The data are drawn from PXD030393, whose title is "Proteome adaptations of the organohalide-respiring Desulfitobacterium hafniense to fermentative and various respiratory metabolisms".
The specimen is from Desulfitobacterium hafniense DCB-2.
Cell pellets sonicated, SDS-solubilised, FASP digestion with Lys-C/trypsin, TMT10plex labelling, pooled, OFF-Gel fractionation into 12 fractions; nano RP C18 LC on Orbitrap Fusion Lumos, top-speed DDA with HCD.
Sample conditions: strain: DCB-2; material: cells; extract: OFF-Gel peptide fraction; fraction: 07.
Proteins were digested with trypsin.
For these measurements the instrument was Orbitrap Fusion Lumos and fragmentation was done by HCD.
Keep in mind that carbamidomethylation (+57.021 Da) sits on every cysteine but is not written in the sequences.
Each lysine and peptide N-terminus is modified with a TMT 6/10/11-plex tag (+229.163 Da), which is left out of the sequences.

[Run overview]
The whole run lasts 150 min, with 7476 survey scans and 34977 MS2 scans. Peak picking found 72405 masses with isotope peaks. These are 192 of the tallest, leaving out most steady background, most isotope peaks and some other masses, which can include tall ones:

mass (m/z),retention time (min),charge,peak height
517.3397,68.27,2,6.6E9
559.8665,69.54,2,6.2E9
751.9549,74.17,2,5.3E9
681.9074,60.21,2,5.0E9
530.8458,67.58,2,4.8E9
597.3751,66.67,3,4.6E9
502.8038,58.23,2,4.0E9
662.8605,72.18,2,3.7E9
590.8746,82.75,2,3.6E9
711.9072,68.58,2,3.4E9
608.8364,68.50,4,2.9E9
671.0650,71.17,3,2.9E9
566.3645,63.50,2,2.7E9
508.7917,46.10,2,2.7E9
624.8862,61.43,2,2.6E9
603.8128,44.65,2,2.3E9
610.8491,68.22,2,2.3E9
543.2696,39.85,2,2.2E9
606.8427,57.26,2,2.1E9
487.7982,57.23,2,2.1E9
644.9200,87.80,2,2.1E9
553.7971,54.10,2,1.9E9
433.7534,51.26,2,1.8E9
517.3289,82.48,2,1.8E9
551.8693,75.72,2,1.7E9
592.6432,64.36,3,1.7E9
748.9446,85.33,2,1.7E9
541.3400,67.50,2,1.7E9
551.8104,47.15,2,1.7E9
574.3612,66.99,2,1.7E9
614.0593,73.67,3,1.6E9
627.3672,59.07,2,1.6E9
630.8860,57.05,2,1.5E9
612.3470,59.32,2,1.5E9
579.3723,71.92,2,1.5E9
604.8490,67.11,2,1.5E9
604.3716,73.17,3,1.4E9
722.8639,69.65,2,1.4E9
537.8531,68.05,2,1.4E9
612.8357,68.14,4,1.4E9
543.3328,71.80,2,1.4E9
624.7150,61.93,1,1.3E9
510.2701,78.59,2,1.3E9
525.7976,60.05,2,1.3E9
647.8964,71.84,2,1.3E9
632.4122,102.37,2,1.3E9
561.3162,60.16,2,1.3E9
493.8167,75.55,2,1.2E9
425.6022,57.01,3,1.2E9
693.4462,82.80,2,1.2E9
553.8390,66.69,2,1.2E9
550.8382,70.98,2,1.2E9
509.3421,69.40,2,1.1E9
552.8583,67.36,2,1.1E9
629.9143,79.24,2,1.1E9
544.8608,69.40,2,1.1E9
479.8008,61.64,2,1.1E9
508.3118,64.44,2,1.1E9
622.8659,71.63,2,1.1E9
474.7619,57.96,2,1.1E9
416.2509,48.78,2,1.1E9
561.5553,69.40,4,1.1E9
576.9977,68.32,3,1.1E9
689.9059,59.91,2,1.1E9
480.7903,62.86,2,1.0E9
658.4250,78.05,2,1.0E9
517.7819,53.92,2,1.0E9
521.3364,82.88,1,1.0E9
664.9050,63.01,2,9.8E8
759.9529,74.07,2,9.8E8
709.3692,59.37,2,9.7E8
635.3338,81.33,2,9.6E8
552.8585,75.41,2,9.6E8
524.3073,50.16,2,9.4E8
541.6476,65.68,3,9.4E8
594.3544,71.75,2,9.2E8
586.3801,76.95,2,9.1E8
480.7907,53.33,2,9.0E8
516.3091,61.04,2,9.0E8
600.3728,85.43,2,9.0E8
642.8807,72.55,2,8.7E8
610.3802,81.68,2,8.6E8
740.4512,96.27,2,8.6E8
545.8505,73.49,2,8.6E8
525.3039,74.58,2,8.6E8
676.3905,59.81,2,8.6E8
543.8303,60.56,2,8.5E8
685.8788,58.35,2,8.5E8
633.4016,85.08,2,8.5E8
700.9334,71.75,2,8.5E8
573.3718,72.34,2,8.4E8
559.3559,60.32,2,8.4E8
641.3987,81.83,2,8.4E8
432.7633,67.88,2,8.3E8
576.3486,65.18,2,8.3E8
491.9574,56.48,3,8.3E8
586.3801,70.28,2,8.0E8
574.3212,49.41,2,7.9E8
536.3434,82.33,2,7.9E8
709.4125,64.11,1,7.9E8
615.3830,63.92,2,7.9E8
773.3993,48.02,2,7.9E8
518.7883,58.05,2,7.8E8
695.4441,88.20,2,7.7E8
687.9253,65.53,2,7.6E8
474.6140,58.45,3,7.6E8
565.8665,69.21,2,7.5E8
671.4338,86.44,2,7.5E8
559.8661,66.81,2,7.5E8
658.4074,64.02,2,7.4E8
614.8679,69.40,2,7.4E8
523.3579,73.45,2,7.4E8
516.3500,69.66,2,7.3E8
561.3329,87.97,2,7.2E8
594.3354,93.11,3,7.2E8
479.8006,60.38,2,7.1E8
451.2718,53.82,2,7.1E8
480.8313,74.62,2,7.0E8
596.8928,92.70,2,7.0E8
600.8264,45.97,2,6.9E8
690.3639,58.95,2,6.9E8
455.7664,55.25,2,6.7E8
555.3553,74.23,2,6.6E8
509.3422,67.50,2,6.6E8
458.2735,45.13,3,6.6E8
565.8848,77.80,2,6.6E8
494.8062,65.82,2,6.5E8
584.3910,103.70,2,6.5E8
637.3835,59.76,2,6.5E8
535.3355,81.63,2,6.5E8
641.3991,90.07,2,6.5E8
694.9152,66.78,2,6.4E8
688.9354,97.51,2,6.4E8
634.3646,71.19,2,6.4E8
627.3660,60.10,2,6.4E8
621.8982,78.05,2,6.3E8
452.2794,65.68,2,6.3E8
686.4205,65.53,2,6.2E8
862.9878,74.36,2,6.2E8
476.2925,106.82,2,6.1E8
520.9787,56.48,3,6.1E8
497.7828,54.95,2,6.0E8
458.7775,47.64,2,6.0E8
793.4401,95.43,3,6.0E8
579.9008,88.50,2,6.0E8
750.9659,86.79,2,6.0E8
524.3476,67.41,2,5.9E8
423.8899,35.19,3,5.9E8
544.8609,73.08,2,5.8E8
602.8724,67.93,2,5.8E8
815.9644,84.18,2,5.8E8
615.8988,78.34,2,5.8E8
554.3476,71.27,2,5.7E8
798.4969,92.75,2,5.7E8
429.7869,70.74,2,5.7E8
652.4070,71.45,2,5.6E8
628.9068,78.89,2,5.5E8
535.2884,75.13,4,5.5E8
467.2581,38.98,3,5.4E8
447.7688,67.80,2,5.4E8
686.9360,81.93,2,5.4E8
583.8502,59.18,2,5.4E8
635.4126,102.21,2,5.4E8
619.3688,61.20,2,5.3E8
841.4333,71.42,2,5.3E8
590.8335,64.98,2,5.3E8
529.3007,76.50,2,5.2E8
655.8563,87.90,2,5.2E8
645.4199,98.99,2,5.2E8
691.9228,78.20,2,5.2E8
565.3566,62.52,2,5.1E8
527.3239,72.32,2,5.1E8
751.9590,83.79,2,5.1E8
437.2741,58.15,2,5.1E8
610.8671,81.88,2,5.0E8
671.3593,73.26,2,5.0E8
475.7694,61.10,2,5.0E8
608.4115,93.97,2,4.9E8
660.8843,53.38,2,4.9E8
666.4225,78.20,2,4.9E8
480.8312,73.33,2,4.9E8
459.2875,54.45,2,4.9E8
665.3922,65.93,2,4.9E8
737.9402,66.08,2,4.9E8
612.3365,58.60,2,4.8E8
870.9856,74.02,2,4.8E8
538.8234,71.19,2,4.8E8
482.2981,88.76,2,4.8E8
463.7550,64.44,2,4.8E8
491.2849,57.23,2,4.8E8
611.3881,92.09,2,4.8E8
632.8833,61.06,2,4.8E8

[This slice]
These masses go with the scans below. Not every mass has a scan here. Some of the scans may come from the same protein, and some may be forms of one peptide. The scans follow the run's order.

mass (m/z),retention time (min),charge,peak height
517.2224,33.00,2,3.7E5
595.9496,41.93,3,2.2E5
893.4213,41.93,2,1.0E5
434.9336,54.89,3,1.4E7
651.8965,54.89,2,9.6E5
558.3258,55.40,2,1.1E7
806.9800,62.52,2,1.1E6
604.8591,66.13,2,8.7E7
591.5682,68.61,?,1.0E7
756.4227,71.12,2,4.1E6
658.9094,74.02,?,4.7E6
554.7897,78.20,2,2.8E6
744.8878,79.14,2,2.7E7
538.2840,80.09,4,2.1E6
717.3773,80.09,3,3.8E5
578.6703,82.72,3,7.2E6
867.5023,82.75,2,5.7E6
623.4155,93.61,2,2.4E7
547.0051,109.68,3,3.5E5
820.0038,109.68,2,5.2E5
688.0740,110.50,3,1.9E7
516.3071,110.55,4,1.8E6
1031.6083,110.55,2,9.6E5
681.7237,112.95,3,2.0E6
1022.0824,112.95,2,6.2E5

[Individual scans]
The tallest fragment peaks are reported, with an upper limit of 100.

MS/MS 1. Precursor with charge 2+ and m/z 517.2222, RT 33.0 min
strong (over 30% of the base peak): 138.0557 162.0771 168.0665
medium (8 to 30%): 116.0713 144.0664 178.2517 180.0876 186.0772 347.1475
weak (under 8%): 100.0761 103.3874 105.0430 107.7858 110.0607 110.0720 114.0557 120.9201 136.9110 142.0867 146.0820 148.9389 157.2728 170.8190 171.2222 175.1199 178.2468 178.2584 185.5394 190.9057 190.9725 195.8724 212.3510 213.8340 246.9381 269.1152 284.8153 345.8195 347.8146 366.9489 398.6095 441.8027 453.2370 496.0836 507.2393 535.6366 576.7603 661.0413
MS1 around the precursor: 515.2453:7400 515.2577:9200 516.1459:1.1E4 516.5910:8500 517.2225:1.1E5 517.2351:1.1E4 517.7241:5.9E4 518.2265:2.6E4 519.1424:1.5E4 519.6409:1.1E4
Labelled peaks: no ion series assigned
Top hit: no confident match

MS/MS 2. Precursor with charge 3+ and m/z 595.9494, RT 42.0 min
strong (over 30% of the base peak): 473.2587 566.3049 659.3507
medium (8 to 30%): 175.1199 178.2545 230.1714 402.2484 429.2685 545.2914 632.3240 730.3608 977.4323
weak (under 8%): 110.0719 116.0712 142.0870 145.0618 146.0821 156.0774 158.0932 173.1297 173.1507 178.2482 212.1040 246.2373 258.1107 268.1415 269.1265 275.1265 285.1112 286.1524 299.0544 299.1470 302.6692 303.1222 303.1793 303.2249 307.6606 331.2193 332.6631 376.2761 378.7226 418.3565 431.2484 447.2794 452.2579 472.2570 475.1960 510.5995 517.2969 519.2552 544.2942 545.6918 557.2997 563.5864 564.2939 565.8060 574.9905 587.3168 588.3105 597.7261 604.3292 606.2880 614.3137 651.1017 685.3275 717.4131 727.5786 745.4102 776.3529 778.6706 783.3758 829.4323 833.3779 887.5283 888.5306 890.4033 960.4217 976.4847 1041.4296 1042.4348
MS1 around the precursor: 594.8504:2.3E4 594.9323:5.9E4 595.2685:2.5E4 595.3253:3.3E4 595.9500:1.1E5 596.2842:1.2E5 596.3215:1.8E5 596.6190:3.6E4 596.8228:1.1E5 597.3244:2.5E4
Labelled peaks:
y1 +R 175.1199
y2 +Q 303.1793
y4 +SE 519.2552
y5 +S 606.2880
y10 1041.4296
b2 +SN 431.2484
b3 +N 545.2914
b4 +S 632.3240
b5 +I 745.4102
y1-NH3 158.0932
y2-NH3 286.1524
y7-CH4SO 776.3529
y8-CH4SO 833.3779
y9-CH4SO 890.4033
y10-CH4SO 977.4323
b4-H2O 614.3137
a3 517.2969
a4 604.3292
a5 717.4131
whole tag 230.1714
y10 M+1 1042.4348
Top hit: SNNSISGGSM[Oxidation]SSEQR
Certainty: 90%
Protein: ABC transporter related (Dhaf_4583, B8FWT6)

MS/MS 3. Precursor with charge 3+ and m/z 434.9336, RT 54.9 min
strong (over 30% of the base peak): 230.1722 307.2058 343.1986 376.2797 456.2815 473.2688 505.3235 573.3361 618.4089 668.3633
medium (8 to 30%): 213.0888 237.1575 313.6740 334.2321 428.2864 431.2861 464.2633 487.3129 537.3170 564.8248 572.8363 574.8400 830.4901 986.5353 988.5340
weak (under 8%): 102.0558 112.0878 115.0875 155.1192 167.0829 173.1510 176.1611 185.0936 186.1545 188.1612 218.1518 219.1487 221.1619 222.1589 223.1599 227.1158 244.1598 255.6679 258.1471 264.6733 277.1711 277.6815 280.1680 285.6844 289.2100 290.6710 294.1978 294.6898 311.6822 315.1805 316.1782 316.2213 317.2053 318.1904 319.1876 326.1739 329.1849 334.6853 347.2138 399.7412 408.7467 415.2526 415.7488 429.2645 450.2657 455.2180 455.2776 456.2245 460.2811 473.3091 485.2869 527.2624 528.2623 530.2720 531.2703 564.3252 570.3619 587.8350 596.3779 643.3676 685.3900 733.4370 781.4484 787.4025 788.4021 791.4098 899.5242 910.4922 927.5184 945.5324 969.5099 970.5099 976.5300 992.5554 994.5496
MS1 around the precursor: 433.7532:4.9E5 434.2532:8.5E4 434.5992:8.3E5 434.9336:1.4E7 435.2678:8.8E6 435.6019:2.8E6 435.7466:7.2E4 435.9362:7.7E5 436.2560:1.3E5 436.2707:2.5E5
Labelled peaks:
y1 +K 376.2797
y2 +E 505.3235
y3 +L 618.4089
y4 +D 733.4370
y5 +P 830.4901
y5(2+) 415.7488
b1 +S 317.2053
b2 +R 473.3091
b2(2+) 237.1575
b3 +P 570.3619
b3(2+) 285.6844
b4 +D 685.3900
b4(2+) 343.1986
b5(2+) +L 399.7412
b6 +E 927.5184
b6(2+) 464.2633
y2-H2O 487.3129
y2-H2O(2+) 244.1598
y6-NH3(2+) 485.2869
b2-NH3 456.2815
b3-NH3(2+) 277.1711
b4-NH3 668.3633
b4-NH3(2+) 334.6853
b5-NH3 781.4484
b6-NH3 910.4922
a1 289.2100
a6 899.5242
parent-NH3(3+) 429.2645
int(PD-CO) 185.0936
int(PD) 213.0888
int(PDL) 326.1739
int(PDLE) 455.2180
immonium E 102.0558
immonium R-NH3 112.0878
whole tag 230.1722
Top hit: SRPDLEK
Certainty: 98%
Protein: Oligoendopeptidase, M3 family (Dhaf_2943, B8FYP3)

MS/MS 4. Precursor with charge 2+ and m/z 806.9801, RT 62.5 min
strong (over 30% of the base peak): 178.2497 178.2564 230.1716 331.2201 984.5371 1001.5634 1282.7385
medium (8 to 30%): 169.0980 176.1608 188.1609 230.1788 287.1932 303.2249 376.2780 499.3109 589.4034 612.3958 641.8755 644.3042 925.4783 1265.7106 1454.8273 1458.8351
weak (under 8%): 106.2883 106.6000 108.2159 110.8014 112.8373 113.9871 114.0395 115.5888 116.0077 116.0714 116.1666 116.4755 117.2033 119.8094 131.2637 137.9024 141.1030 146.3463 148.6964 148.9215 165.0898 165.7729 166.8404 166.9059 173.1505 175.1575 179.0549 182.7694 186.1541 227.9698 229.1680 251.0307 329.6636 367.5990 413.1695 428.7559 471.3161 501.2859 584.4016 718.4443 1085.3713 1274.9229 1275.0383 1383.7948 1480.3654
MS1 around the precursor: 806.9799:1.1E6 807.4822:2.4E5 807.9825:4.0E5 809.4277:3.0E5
Labelled peaks:
y1 +K 376.2780
y3 +GR 589.4034
y4 +E 718.4443
y7 +PGE 1001.5634
y7(2+) 501.2859
y10 +PAI 1282.7385
y10(2+) 641.8755
b1 +T 331.2201
b3 +PA 499.3109
b4 +I 612.3958
y7-NH3 984.5371
y10-NH3 1265.7106
a1 303.2249
a3 471.3161
a4 584.4016
int(PA-CO) 141.1030
int(PA) 169.0980
int(PGEE) 413.1695
whole tag 230.1716
Top hit: TPAIPGEEGRK
Certainty: 75%
Protein: Oxidoreductase domain protein (Dhaf_4503, B8FWK6), if the peptide is right

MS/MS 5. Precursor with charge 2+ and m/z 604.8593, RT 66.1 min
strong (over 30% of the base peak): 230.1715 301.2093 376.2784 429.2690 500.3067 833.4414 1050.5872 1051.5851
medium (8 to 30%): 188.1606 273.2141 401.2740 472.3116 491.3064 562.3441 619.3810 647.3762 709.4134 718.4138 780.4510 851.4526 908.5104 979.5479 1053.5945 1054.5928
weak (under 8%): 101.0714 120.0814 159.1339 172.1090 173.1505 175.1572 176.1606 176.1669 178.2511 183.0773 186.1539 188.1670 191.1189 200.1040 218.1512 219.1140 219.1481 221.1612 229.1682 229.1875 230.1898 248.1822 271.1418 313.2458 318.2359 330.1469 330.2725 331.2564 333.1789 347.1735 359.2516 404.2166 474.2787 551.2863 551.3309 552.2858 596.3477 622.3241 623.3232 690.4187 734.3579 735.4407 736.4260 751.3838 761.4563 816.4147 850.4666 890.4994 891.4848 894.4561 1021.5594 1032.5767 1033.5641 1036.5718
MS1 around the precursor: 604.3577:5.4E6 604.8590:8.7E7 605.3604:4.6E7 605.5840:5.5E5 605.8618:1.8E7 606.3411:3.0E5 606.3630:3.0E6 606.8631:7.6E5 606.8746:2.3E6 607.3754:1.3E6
Labelled peaks:
y1 +K 376.2784
y2 +D 491.3064
y3 +A 562.3441
y4 +F 709.4134
y5 +A 780.4510
y6 +Q 908.5104
b1 +A 301.2093
b2 +Q 429.2690
b3 +A 500.3067
b4 +F 647.3762
b5 +A 718.4138
b6 +D 833.4414
y1-NH3 359.2516
y2-NH3 474.2787
y6-H2O 890.4994
y6-NH3 891.4848
b6-NH3 816.4147
a1 273.2141
a2 401.2740
a3 472.3116
a4 619.3810
a5 690.4187
parent-NH3(2+) 596.3477
int(QA-CO) 172.1090
int(AF-CO) 191.1189
int(QA) 200.1040
int(AF) 219.1140
int(QAF) 347.1735
immonium Q 101.0714
immonium F 120.0814
whole tag 230.1715
Top hit: AQAFADK
Certainty: 99%
Protein: Oxidoreductase domain protein (Dhaf_4503, B8FWK6)

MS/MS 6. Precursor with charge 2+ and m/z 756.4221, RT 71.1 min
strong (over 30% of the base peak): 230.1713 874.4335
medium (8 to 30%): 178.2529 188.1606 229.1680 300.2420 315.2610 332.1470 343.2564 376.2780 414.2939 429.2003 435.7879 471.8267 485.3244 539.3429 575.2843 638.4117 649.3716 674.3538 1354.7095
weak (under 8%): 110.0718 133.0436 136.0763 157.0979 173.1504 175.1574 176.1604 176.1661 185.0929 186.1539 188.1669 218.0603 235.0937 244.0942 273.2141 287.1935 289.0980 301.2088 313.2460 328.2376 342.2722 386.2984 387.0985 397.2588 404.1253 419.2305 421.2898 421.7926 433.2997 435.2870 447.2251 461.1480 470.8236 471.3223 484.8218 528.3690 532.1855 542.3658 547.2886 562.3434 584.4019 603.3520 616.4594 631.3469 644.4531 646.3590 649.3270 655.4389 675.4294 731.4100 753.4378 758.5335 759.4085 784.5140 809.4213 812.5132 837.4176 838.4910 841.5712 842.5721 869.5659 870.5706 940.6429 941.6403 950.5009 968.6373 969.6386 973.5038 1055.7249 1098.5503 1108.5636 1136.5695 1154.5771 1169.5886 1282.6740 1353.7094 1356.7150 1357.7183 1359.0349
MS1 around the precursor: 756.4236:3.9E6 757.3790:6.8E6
Labelled peaks:
y1 +K 376.2780
y3 +GE 562.3434
y4 +I 675.4294
y5 +Y 838.4910
b1 +G 287.1935
b2 +C 447.2251
b3 +Q 575.2843
b4 +V 674.3538
b5 +Y 837.4176
b6 +I 950.5009
b8 +GE 1136.5695
a2 419.2305
a3 547.2886
a4 646.3590
a5 809.4213
immonium C(cam) 133.0436
immonium Y 136.0763
whole tag 230.1713
Top hit: GCQVYIGEK
Certainty: 90%
Protein: Beta-lactamase domain protein (Dhaf_1013, B8FYI6)
Apparently also in the isolation window: GKPQVIPPSE (2+, m/z 755.46): y2 235.0937, y3 332.1470, y4 429.2003, b2 644.4531, b4 869.5659, b5 968.6373

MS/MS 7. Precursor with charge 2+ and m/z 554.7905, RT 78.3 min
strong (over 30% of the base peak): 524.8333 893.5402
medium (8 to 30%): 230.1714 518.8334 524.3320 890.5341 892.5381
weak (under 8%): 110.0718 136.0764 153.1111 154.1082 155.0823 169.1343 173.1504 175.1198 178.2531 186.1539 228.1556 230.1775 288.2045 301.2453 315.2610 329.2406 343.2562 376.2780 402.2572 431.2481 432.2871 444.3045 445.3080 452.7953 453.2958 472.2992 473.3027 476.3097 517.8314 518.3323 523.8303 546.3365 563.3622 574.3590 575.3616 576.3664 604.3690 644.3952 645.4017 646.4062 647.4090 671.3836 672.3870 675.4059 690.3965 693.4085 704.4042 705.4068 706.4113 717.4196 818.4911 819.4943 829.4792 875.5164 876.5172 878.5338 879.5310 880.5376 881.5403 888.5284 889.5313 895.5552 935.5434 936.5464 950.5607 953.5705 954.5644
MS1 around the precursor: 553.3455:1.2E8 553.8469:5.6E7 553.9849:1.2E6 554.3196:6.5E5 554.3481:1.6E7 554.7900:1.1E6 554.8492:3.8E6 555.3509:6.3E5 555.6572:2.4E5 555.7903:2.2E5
Labelled peaks: no ion series assigned
Top hit: no reliable match

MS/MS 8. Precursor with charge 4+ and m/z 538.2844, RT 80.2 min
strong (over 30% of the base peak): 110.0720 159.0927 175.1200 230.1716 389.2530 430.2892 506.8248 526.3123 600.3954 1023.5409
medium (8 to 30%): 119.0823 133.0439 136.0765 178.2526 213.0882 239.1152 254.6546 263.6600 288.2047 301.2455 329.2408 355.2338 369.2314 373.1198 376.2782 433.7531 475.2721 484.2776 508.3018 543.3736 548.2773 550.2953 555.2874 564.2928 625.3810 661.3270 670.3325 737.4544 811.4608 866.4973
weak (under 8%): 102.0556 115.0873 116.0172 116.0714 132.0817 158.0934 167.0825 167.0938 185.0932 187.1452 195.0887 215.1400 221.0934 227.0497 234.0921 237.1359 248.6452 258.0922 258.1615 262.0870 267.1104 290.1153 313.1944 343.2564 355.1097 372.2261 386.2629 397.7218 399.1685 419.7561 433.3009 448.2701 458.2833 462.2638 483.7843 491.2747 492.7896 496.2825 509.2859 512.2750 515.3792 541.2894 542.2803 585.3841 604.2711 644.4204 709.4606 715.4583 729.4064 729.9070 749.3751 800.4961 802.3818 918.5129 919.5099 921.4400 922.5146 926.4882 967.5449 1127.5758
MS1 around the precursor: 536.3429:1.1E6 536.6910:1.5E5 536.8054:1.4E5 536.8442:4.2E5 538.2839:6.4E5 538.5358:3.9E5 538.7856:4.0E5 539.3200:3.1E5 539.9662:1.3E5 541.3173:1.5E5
Labelled peaks:
y1 +R 175.1200
y2 +L 288.2047
y3 +T 389.2530
y4 +H 526.3123
y4(2+) 263.6600
y5 +V 625.3810
y5(2+) 313.1944
y6 +W 811.4608
y7 +D 926.4882
y8 +P 1023.5409
y8(2+) 512.2750
b1 +V 329.2408
b2 +T 430.2892
b3 +L 543.3736
b4 +G 600.3954
b5 +H 737.4544
b5(2+) 369.2314
b6 +E 866.4973
b6(2+) 433.7531
b7 +T 967.5449
b7(2+) 484.2776
b8 +C 1127.5758
b8(2+) 564.2928
b10(2+) +PD 670.3325
y1-NH3 158.0934
y3-NH3 372.2261
y4-H2O 508.3018
y4-NH3 509.2859
y4-H2O(2+) 254.6546
y6-NH3(2+) 397.7218
b7-H2O(2+) 475.2721
b8-H2O(2+) 555.2874
b10-H2O(2+) 661.3270
a1 301.2455
a3 515.3792
a5 709.4606
int(GH-CO) 167.0938
int(PD-CO) 185.0932
int(TL-CO) 187.1452
int(GH) 195.0887
int(PD) 213.0882
int(TL) 215.1400
int(TC-CO) 234.0921
int(VH) 237.1359
int(HT) 239.1152
int(CP) 258.0922
int(TC) 262.0870
int(HE) 267.1104
int(CPD) 373.1198
int(PDW) 399.1685
immonium E 102.0556
immonium H 110.0720
immonium C(cam) 133.0439
immonium W 159.0927
whole tag 230.1716
Top hit: VTLGHETCPDWVHTLR
Certainty: 99%
Protein: Uncharacterized protein (Dhaf_0377, B8G1S1)

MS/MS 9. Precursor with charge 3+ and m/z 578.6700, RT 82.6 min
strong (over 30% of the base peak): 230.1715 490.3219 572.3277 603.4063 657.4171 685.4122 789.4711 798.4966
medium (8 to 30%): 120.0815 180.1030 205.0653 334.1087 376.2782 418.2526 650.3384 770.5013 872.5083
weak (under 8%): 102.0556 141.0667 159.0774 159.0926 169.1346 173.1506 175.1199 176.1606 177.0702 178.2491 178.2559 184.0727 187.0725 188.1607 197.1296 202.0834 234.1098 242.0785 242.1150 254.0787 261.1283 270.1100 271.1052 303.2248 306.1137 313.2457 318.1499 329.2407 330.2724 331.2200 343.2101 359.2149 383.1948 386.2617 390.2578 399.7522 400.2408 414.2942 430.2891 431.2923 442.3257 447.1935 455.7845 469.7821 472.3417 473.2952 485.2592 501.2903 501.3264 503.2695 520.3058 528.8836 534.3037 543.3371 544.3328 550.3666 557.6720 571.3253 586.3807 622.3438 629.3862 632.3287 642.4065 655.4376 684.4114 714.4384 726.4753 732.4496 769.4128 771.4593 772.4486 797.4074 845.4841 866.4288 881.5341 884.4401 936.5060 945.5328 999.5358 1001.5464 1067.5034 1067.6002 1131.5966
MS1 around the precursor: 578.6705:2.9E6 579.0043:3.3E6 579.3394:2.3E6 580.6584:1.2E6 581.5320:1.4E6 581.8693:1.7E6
Labelled peaks:
y1 +K 376.2782
y2 +N 490.3219
y3 +L 603.4063
y4 +E 732.4496
y5 +G 789.4711
y6 +M[Oxidation] 936.5060
b1 +T 331.2200
b2 +S 418.2526
b4 +PG 572.3277
b5 +L 685.4122
b6 +I 798.4966
b7 +M[Oxidation] 945.5328
b9 +GE 1131.5966
y2-NH3 473.2952
y3-NH3 586.3807
y4-H2O 714.4384
y5-H2O 771.4593
y5-NH3 772.4486
y6-CH4SO 872.5083
b2-H2O 400.2408
b7-CH4SO 881.5341
b9-CH4SO 1067.6002
a1 303.2248
a2 390.2578
a4 544.3328
a5 657.4171
a6 770.5013
int(GE-CO) 159.0774
int(M[Oxidation]G-CO) 177.0702
int(GE) 187.0725
int(M[Oxidation]G) 205.0653
int(SPG) 242.1150
int(IM[Oxidation]) 261.1283
int(IM[Oxidation]G) 318.1499
int(M[Oxidation]GE) 334.1087
int(IM[Oxidation]GE) 447.1935
immonium E 102.0556
whole tag 230.1715
Top hit: TSPGLIM[Oxidation]GELNK
Certainty: 99%
Protein: Beta-lactamase domain protein (Dhaf_1013, B8FYI6)

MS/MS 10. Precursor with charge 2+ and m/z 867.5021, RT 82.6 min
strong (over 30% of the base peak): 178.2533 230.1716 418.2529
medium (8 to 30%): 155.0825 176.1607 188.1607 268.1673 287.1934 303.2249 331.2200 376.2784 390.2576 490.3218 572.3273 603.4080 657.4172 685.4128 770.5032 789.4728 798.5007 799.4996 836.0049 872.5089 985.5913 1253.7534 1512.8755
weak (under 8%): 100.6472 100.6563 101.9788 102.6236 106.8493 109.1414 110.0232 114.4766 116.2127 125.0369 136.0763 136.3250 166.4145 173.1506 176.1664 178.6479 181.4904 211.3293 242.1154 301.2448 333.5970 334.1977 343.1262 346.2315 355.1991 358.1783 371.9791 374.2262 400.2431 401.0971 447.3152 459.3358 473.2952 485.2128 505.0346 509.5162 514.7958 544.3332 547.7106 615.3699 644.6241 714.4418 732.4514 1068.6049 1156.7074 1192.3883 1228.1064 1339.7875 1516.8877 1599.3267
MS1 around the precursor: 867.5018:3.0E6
Same neutral mass as scan 9, in a different charge state and at about the same time. The peaks in common include scan 9's b4, b5, b6, y1, y2, y3, y4 and y5.
Labelled peaks:
y1 +K 376.2784
y2 +N 490.3218
y3 +L 603.4080
y4 +E 732.4514
y5 +G 789.4728
b1 +T 331.2200
b2 +S 418.2529
b4 +PG 572.3273
b5 +L 685.4128
b6 +I 798.5007
y2-NH3 473.2952
y4-H2O 714.4418
y6-CH4SO 872.5089
y7-CH4SO 985.5913
y11-CH4SO 1339.7875
b2-H2O 400.2431
a1 303.2249
a2 390.2576
a4 544.3332
a5 657.4172
a6 770.5032
int(SPG) 242.1154
int(PGL) 268.1673
int(SPGL) 355.1991
whole tag 230.1716
Top hit: TSPGLIM[Oxidation]GELNK
Certainty: 99%
Protein: Beta-lactamase domain protein (Dhaf_1013, B8FYI6)

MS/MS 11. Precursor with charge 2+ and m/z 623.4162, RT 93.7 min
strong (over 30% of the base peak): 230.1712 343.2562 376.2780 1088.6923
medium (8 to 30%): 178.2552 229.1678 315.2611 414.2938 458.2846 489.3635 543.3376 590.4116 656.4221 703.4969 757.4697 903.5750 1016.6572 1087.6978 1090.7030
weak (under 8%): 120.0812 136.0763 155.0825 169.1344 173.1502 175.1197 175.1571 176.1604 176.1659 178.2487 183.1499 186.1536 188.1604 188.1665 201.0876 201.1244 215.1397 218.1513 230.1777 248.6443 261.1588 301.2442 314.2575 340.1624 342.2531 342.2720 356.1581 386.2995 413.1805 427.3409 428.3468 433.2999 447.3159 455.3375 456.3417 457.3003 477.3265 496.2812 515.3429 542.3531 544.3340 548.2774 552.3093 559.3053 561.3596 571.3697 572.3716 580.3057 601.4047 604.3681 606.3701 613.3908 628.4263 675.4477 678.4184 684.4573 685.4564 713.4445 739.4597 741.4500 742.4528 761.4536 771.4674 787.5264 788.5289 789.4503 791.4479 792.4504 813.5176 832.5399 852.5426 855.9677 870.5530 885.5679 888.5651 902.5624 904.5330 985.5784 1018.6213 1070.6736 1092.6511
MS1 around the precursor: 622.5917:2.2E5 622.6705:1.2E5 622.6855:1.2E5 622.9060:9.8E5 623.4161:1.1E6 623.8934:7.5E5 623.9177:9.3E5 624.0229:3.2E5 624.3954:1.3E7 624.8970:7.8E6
Labelled peaks:
y1 +K 376.2780
y2 +L 489.3635
y3 +T 590.4116
y4 +L 703.4969
y5 +E 832.5399
y6 +A 903.5750
b1 +I 343.2562
b2 +A 414.2938
b3 +E 543.3376
b4 +L 656.4221
b5 +T 757.4697
b6 +L 870.5530
y6-H2O 885.5679
b5-H2O 739.4597
b6-H2O 852.5426
a1 315.2611
a2 386.2995
a3 515.3429
a4 628.4263
whole tag 230.1712
Top hit: IAELTLK
Certainty: 99%
Protein: Oligoendopeptidase, M3 family (Dhaf_2943, B8FYP3)

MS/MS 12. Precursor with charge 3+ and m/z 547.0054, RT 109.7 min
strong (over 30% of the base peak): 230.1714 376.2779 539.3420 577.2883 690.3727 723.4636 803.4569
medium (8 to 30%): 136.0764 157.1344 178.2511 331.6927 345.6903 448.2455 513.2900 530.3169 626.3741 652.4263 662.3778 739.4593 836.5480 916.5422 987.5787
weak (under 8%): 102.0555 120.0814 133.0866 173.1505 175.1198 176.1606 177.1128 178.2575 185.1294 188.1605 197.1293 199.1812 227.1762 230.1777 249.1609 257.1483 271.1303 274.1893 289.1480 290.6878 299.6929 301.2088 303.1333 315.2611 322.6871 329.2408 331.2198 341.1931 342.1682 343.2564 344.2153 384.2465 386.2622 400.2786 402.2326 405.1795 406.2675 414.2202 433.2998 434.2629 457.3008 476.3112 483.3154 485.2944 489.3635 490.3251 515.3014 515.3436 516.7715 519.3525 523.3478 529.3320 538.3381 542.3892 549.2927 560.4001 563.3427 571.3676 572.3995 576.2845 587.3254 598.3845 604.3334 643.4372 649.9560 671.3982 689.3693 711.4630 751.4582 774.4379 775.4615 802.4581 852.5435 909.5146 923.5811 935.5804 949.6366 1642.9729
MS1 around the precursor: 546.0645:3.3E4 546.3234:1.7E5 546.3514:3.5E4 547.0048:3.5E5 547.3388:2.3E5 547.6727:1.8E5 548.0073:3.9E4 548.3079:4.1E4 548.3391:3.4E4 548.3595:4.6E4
Labelled peaks:
y1 +K 376.2779
y2 +Y 539.3420
y3 +I 652.4263
y4 +A 723.4636
y5 +L 836.5480
y6 +I 949.6366
b1 +A 301.2088
b2 +M[Oxidation] 448.2455
b3 +E 577.2883
b4 +I 690.3727
b5 +I 803.4569
b6 +L 916.5422
b7 +A 987.5787
y7-NH3(2+) 523.3478
b2-CH4SO 384.2465
b3-CH4SO 513.2900
b4-CH4SO 626.3741
b5-CH4SO 739.4593
b6-CH4SO 852.5435
b7-CH4SO 923.5811
a3 549.2927
a4 662.3778
a5 775.4615
int(LA-CO) 157.1344
int(LA) 185.1294
int(II-CO) 199.1812
int(II) 227.1762
immonium E 102.0555
immonium Y 136.0764
whole tag 230.1714
Top hit: AM[Oxidation]EIILAIYK
Certainty: 99%
Protein: Oxidoreductase domain protein (Dhaf_4503, B8FWK6)

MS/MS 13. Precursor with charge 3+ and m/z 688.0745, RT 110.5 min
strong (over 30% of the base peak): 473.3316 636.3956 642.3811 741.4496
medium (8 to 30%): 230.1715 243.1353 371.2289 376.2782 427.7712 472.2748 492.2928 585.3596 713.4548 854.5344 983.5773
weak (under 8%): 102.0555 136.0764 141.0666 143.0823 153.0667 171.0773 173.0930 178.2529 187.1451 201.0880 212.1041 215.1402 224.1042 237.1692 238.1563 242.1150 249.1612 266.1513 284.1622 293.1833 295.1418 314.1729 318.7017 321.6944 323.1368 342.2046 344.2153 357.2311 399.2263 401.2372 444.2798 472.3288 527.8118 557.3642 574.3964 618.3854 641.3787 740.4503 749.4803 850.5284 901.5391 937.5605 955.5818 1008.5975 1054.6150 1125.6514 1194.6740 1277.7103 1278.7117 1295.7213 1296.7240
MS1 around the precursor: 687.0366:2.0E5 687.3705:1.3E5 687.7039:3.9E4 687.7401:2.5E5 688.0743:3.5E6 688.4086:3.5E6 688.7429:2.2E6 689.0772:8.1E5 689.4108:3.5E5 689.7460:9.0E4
Labelled peaks:
y1 +K 376.2782
y2 +P 473.3316
y2(2+) 237.1692
y3 +Y 636.3956
y3(2+) 318.7017
y4 +I 749.4803
y5 +T 850.5284
y6 +S 937.5605
y7 +A 1008.5975
b1 +N 344.2153
b2 +G 401.2372
b3 +A 472.2748
b4 +L 585.3596
b5 +G 642.3811
b6 +V 741.4496
b7 +I 854.5344
b8 +E 983.5773
b9 +A 1054.6150
b10 +A 1125.6514
y3-H2O 618.3854
b11-H2O 1194.6740
b12-H2O 1295.7213
a3 444.2798
a4 557.3642
a6 713.4548
a8 955.5818
int(AA) 143.0823
int(EA-CO) 173.0930
int(TI-CO) 187.1451
int(EA) 201.0880
int(TI) 215.1402
int(IE) 243.1353
int(IEA) 314.1729
int(VIE) 342.2046
int(GVIE) 399.2263
immonium E 102.0555
immonium Y 136.0764
whole tag 230.1715
b12-H2O M+1 1296.7240
Top hit: NGALGVIEAASTIYPK
Certainty: 99%
Protein: Oxidoreductase domain protein (Dhaf_4503, B8FWK6)

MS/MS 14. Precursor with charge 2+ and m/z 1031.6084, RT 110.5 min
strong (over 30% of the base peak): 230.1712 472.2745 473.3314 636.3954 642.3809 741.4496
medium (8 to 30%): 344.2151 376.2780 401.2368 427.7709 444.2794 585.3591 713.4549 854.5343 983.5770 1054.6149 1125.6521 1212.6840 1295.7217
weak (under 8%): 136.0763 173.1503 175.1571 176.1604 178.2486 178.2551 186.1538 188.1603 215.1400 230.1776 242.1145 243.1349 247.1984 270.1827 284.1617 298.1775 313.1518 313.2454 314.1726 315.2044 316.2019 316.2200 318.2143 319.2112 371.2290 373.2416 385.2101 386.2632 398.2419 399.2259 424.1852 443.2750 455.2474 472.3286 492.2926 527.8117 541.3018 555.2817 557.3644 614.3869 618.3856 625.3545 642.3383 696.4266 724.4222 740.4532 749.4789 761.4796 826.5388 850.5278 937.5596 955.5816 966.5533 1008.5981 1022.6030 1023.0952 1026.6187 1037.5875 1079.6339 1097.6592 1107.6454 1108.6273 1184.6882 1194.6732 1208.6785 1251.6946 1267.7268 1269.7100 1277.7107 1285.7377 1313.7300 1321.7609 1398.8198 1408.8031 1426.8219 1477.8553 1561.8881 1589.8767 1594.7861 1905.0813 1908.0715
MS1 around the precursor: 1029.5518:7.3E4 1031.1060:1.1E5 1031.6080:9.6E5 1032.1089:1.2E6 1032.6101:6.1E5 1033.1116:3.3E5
Same neutral mass as scan 13, in a different charge state and at about the same time. Recurring here: scan 13's b10, y1, y2, y3, y4, y5, y6 and y7.
Labelled peaks:
y1 +K 376.2780
y2 +P 473.3314
y3 +Y 636.3954
y4 +I 749.4789
y5 +T 850.5278
y6 +S 937.5596
y7 +A 1008.5981
y8 +A 1079.6339
y9 +E 1208.6785
y10 +I 1321.7609
y12 +GV 1477.8553
b1 +N 344.2151
b2 +G 401.2368
b3 +A 472.2745
b4 +L 585.3591
b5 +G 642.3809
b6 +V 741.4496
b7 +I 854.5343
b8 +E 983.5770
b9 +A 1054.6149
b10 +A 1125.6521
b11 +S 1212.6840
b12 +T 1313.7300
b13 +I 1426.8219
b14 +Y 1589.8767
y3-H2O 618.3856
b3-NH3 455.2474
b5-NH3 625.3545
b6-NH3 724.4222
b8-NH3 966.5533
b9-NH3 1037.5875
b10-H2O 1107.6454
b10-NH3 1108.6273
b11-H2O 1194.6732
b12-H2O 1295.7217
b13-H2O 1408.8031
a1 316.2200
a2 373.2416
a3 444.2794
a4 557.3644
a5 614.3869
a6 713.4549
a7 826.5388
a8 955.5816
a9 1026.6187
a10 1097.6592
a11 1184.6882
a12 1285.7377
a13 1398.8198
a14 1561.8881
parent-H2O(2+) 1022.6030
parent-NH3(2+) 1023.0952
int(TI) 215.1400
int(IE) 243.1349
int(LGV) 270.1827
int(IEA) 314.1726
int(IEAA) 385.2101
int(GVIE) 399.2259
immonium Y 136.0763
whole tag 230.1712
Top hit: NGALGVIEAASTIYPK
Certainty: 99%
Protein: Oxidoreductase domain protein (Dhaf_4503, B8FWK6)

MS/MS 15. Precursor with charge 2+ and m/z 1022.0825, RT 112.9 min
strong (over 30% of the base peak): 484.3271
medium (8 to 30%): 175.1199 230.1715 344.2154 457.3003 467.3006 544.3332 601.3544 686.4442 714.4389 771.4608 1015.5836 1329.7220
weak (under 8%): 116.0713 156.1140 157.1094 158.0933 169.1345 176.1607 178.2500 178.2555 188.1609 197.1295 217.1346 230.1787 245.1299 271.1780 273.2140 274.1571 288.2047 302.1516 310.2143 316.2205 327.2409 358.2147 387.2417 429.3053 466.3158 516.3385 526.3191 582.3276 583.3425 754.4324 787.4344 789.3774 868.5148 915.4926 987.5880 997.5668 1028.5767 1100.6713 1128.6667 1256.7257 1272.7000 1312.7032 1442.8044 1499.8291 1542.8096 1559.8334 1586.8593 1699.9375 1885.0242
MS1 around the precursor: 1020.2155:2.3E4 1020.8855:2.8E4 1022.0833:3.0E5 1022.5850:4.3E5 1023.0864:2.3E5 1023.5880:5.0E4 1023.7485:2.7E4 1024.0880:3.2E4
Labelled peaks:
y1 +R 175.1199
y2 +L 288.2047
y4 +PV 484.3271
y7 +STD 787.4344
y8 +Q 915.4926
y9 +L 1028.5767
y11 +PF 1272.7000
y12 +G 1329.7220
y13 +L 1442.8044
y14 +G 1499.8291
y15 +S 1586.8593
y16 +L 1699.9375
b1 +N 344.2154
b2 +L 457.3003
b3 +S 544.3332
b4 +G 601.3544
b5 +L 714.4389
b6 +G 771.4608
b7 +P 868.5148
b8 +F 1015.5836
b9 +L 1128.6667
b10 +Q 1256.7257
b13 +STD 1559.8334
y1-H2O 157.1094
y1-NH3 158.0933
y2-NH3 271.1780
y4-H2O 466.3158
y4-NH3 467.3006
y5-NH3 582.3276
y12-NH3 1312.7032
b3-H2O 526.3191
b4-H2O 583.3425
b6-NH3 754.4324
b8-H2O 997.5668
b13-NH3 1542.8096
a1 316.2205
a2 429.3053
a3 516.3385
a5 686.4442
a8 987.5880
a9 1100.6713
int(PV-CO) 169.1345
int(PV) 197.1295
int(PF-CO) 217.1346
int(PF) 245.1299
int(GPF) 302.1516
int(PVL) 310.2143
int(PFL) 358.2147
whole tag 230.1715
Top hit: NLSGLGPFLQSTDPVLR
Certainty: 99%
Protein: Oligoendopeptidase, M3 family (Dhaf_2943, B8FYP3)

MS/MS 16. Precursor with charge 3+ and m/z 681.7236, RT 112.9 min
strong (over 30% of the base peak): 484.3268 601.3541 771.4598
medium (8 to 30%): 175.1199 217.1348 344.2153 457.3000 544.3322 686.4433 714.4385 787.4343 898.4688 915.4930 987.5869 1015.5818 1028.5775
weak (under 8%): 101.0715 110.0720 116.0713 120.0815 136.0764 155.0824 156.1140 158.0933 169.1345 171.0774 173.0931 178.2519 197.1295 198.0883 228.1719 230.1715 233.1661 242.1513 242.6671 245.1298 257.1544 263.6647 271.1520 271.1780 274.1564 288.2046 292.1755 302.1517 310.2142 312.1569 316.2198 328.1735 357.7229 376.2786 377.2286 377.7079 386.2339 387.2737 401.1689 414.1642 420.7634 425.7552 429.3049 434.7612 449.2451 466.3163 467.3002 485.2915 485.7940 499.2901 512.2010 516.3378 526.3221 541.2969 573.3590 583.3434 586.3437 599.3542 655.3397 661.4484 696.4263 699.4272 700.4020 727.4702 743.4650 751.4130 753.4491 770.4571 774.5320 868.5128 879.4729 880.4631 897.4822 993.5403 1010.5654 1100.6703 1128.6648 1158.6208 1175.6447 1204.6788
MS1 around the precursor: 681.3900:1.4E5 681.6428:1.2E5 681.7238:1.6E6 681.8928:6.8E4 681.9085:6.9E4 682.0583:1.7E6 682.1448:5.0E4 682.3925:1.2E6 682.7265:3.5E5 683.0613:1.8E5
The same neutral mass as scan 15, at another charge and at about the same time. The peaks in common include scan 15's b8, b9, y1, y2, y4, y7, y8 and y9.
Labelled peaks:
y1 +R 175.1199
y2 +L 288.2046
y3 +V 387.2737
y4 +P 484.3268
y4(2+) 242.6671
y5 +D 599.3542
y6 +T 700.4020
y7 +S 787.4343
y8 +Q 915.4930
y9 +L 1028.5775
y10 +F 1175.6447
b1 +N 344.2153
b2 +L 457.3000
b3 +S 544.3322
b4 +G 601.3541
b5 +L 714.4385
b6 +G 771.4598
b7 +P 868.5128
b8 +F 1015.5818
b9 +L 1128.6648
y1-NH3 158.0933
y2-NH3 271.1780
y4-H2O 466.3163
y4-NH3 467.3002
y8-H2O 897.4822
y8-NH3 898.4688
y8-H2O(2+) 449.2451
y9-H2O 1010.5654
y10-NH3 1158.6208
b3-H2O 526.3221
b4-H2O 583.3434
b5-H2O 696.4263
b6-H2O 753.4491
a1 316.2198
a2 429.3049
a3 516.3378
a4 573.3590
a5 686.4433
a6 743.4650
a8 987.5869
a9 1100.6703
int(GP) 155.0824
int(PV-CO) 169.1345
int(PV) 197.1295
int(PF-CO) 217.1348
int(LQ) 242.1513
int(PF) 245.1298
int(GPF) 302.1517
int(PVL) 310.2142
int(DPV) 312.1569
int(STDP) 401.1689
immonium Q 101.0715
immonium F 120.0815
whole tag 230.1715
Top hit: NLSGLGPFLQSTDPVLR
Certainty: 99%
Protein: Oligoendopeptidase, M3 family (Dhaf_2943, B8FYP3)

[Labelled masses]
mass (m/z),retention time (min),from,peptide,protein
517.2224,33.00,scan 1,unlabelled,-
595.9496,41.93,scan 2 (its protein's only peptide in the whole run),SNNSISGGSM[Oxidation]SSEQR,ABC transporter related (B8FWT6) (rests on one peptide)
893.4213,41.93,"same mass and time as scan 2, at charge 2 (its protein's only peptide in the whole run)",SNNSISGGSM[Oxidation]SSEQR,ABC transporter related (B8FWT6) (rests on one peptide)
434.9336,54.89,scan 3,SRPDLEK,"Oligoendopeptidase, M3 family (B8FYP3)"
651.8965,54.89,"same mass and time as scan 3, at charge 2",SRPDLEK,"Oligoendopeptidase, M3 family (B8FYP3)"
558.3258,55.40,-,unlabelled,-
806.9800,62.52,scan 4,TPAIPGEEGRK (uncertain),"Oxidoreductase domain protein (B8FWK6), if the peptide is right"
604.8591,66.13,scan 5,AQAFADK,Oxidoreductase domain protein (B8FWK6)
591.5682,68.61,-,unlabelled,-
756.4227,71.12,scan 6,GCQVYIGEK,Beta-lactamase domain protein (B8FYI6)
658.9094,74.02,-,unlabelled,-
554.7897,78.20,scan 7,unlabelled,-
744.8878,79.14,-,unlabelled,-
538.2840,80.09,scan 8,VTLGHETCPDWVHTLR,Uncharacterized protein (B8G1S1)
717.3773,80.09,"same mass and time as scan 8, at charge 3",VTLGHETCPDWVHTLR,Uncharacterized protein (B8G1S1)
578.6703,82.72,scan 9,TSPGLIM[Oxidation]GELNK,Beta-lactamase domain protein (B8FYI6)
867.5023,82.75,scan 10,TSPGLIM[Oxidation]GELNK,Beta-lactamase domain protein (B8FYI6)
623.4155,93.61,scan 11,IAELTLK,"Oligoendopeptidase, M3 family (B8FYP3)"
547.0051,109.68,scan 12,AM[Oxidation]EIILAIYK,Oxidoreductase domain protein (B8FWK6)
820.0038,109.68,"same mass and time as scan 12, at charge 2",AM[Oxidation]EIILAIYK,Oxidoreductase domain protein (B8FWK6)
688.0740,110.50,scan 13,NGALGVIEAASTIYPK,Oxidoreductase domain protein (B8FWK6)
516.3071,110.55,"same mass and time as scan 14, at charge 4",NGALGVIEAASTIYPK,Oxidoreductase domain protein (B8FWK6)
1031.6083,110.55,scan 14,NGALGVIEAASTIYPK,Oxidoreductase domain protein (B8FWK6)
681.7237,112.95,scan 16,NLSGLGPFLQSTDPVLR,"Oligoendopeptidase, M3 family (B8FYP3)"
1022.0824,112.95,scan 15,NLSGLGPFLQSTDPVLR,"Oligoendopeptidase, M3 family (B8FYP3)"

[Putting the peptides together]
- Scans 3, 11, 15 and 16: 3 peptides of Oligoendopeptidase, M3 family (Dhaf_2943, B8FYP3). These scans cover residues 9-15, 115-121 and 158-174 of its 564 residues.
- Scans 5, 12, 13 and 14: 3 peptides of Oxidoreductase domain protein (Dhaf_4503, B8FWK6). These scans cover residues 42-48, 224-239 and 322-331 of its 345 residues. Scan 4 may belong here too.
- Scans 6, 9 and 10: 2 peptides of Beta-lactamase domain protein (Dhaf_1013, B8FYI6). These scans cover residues 87-95 and 105-116 of its 322 residues.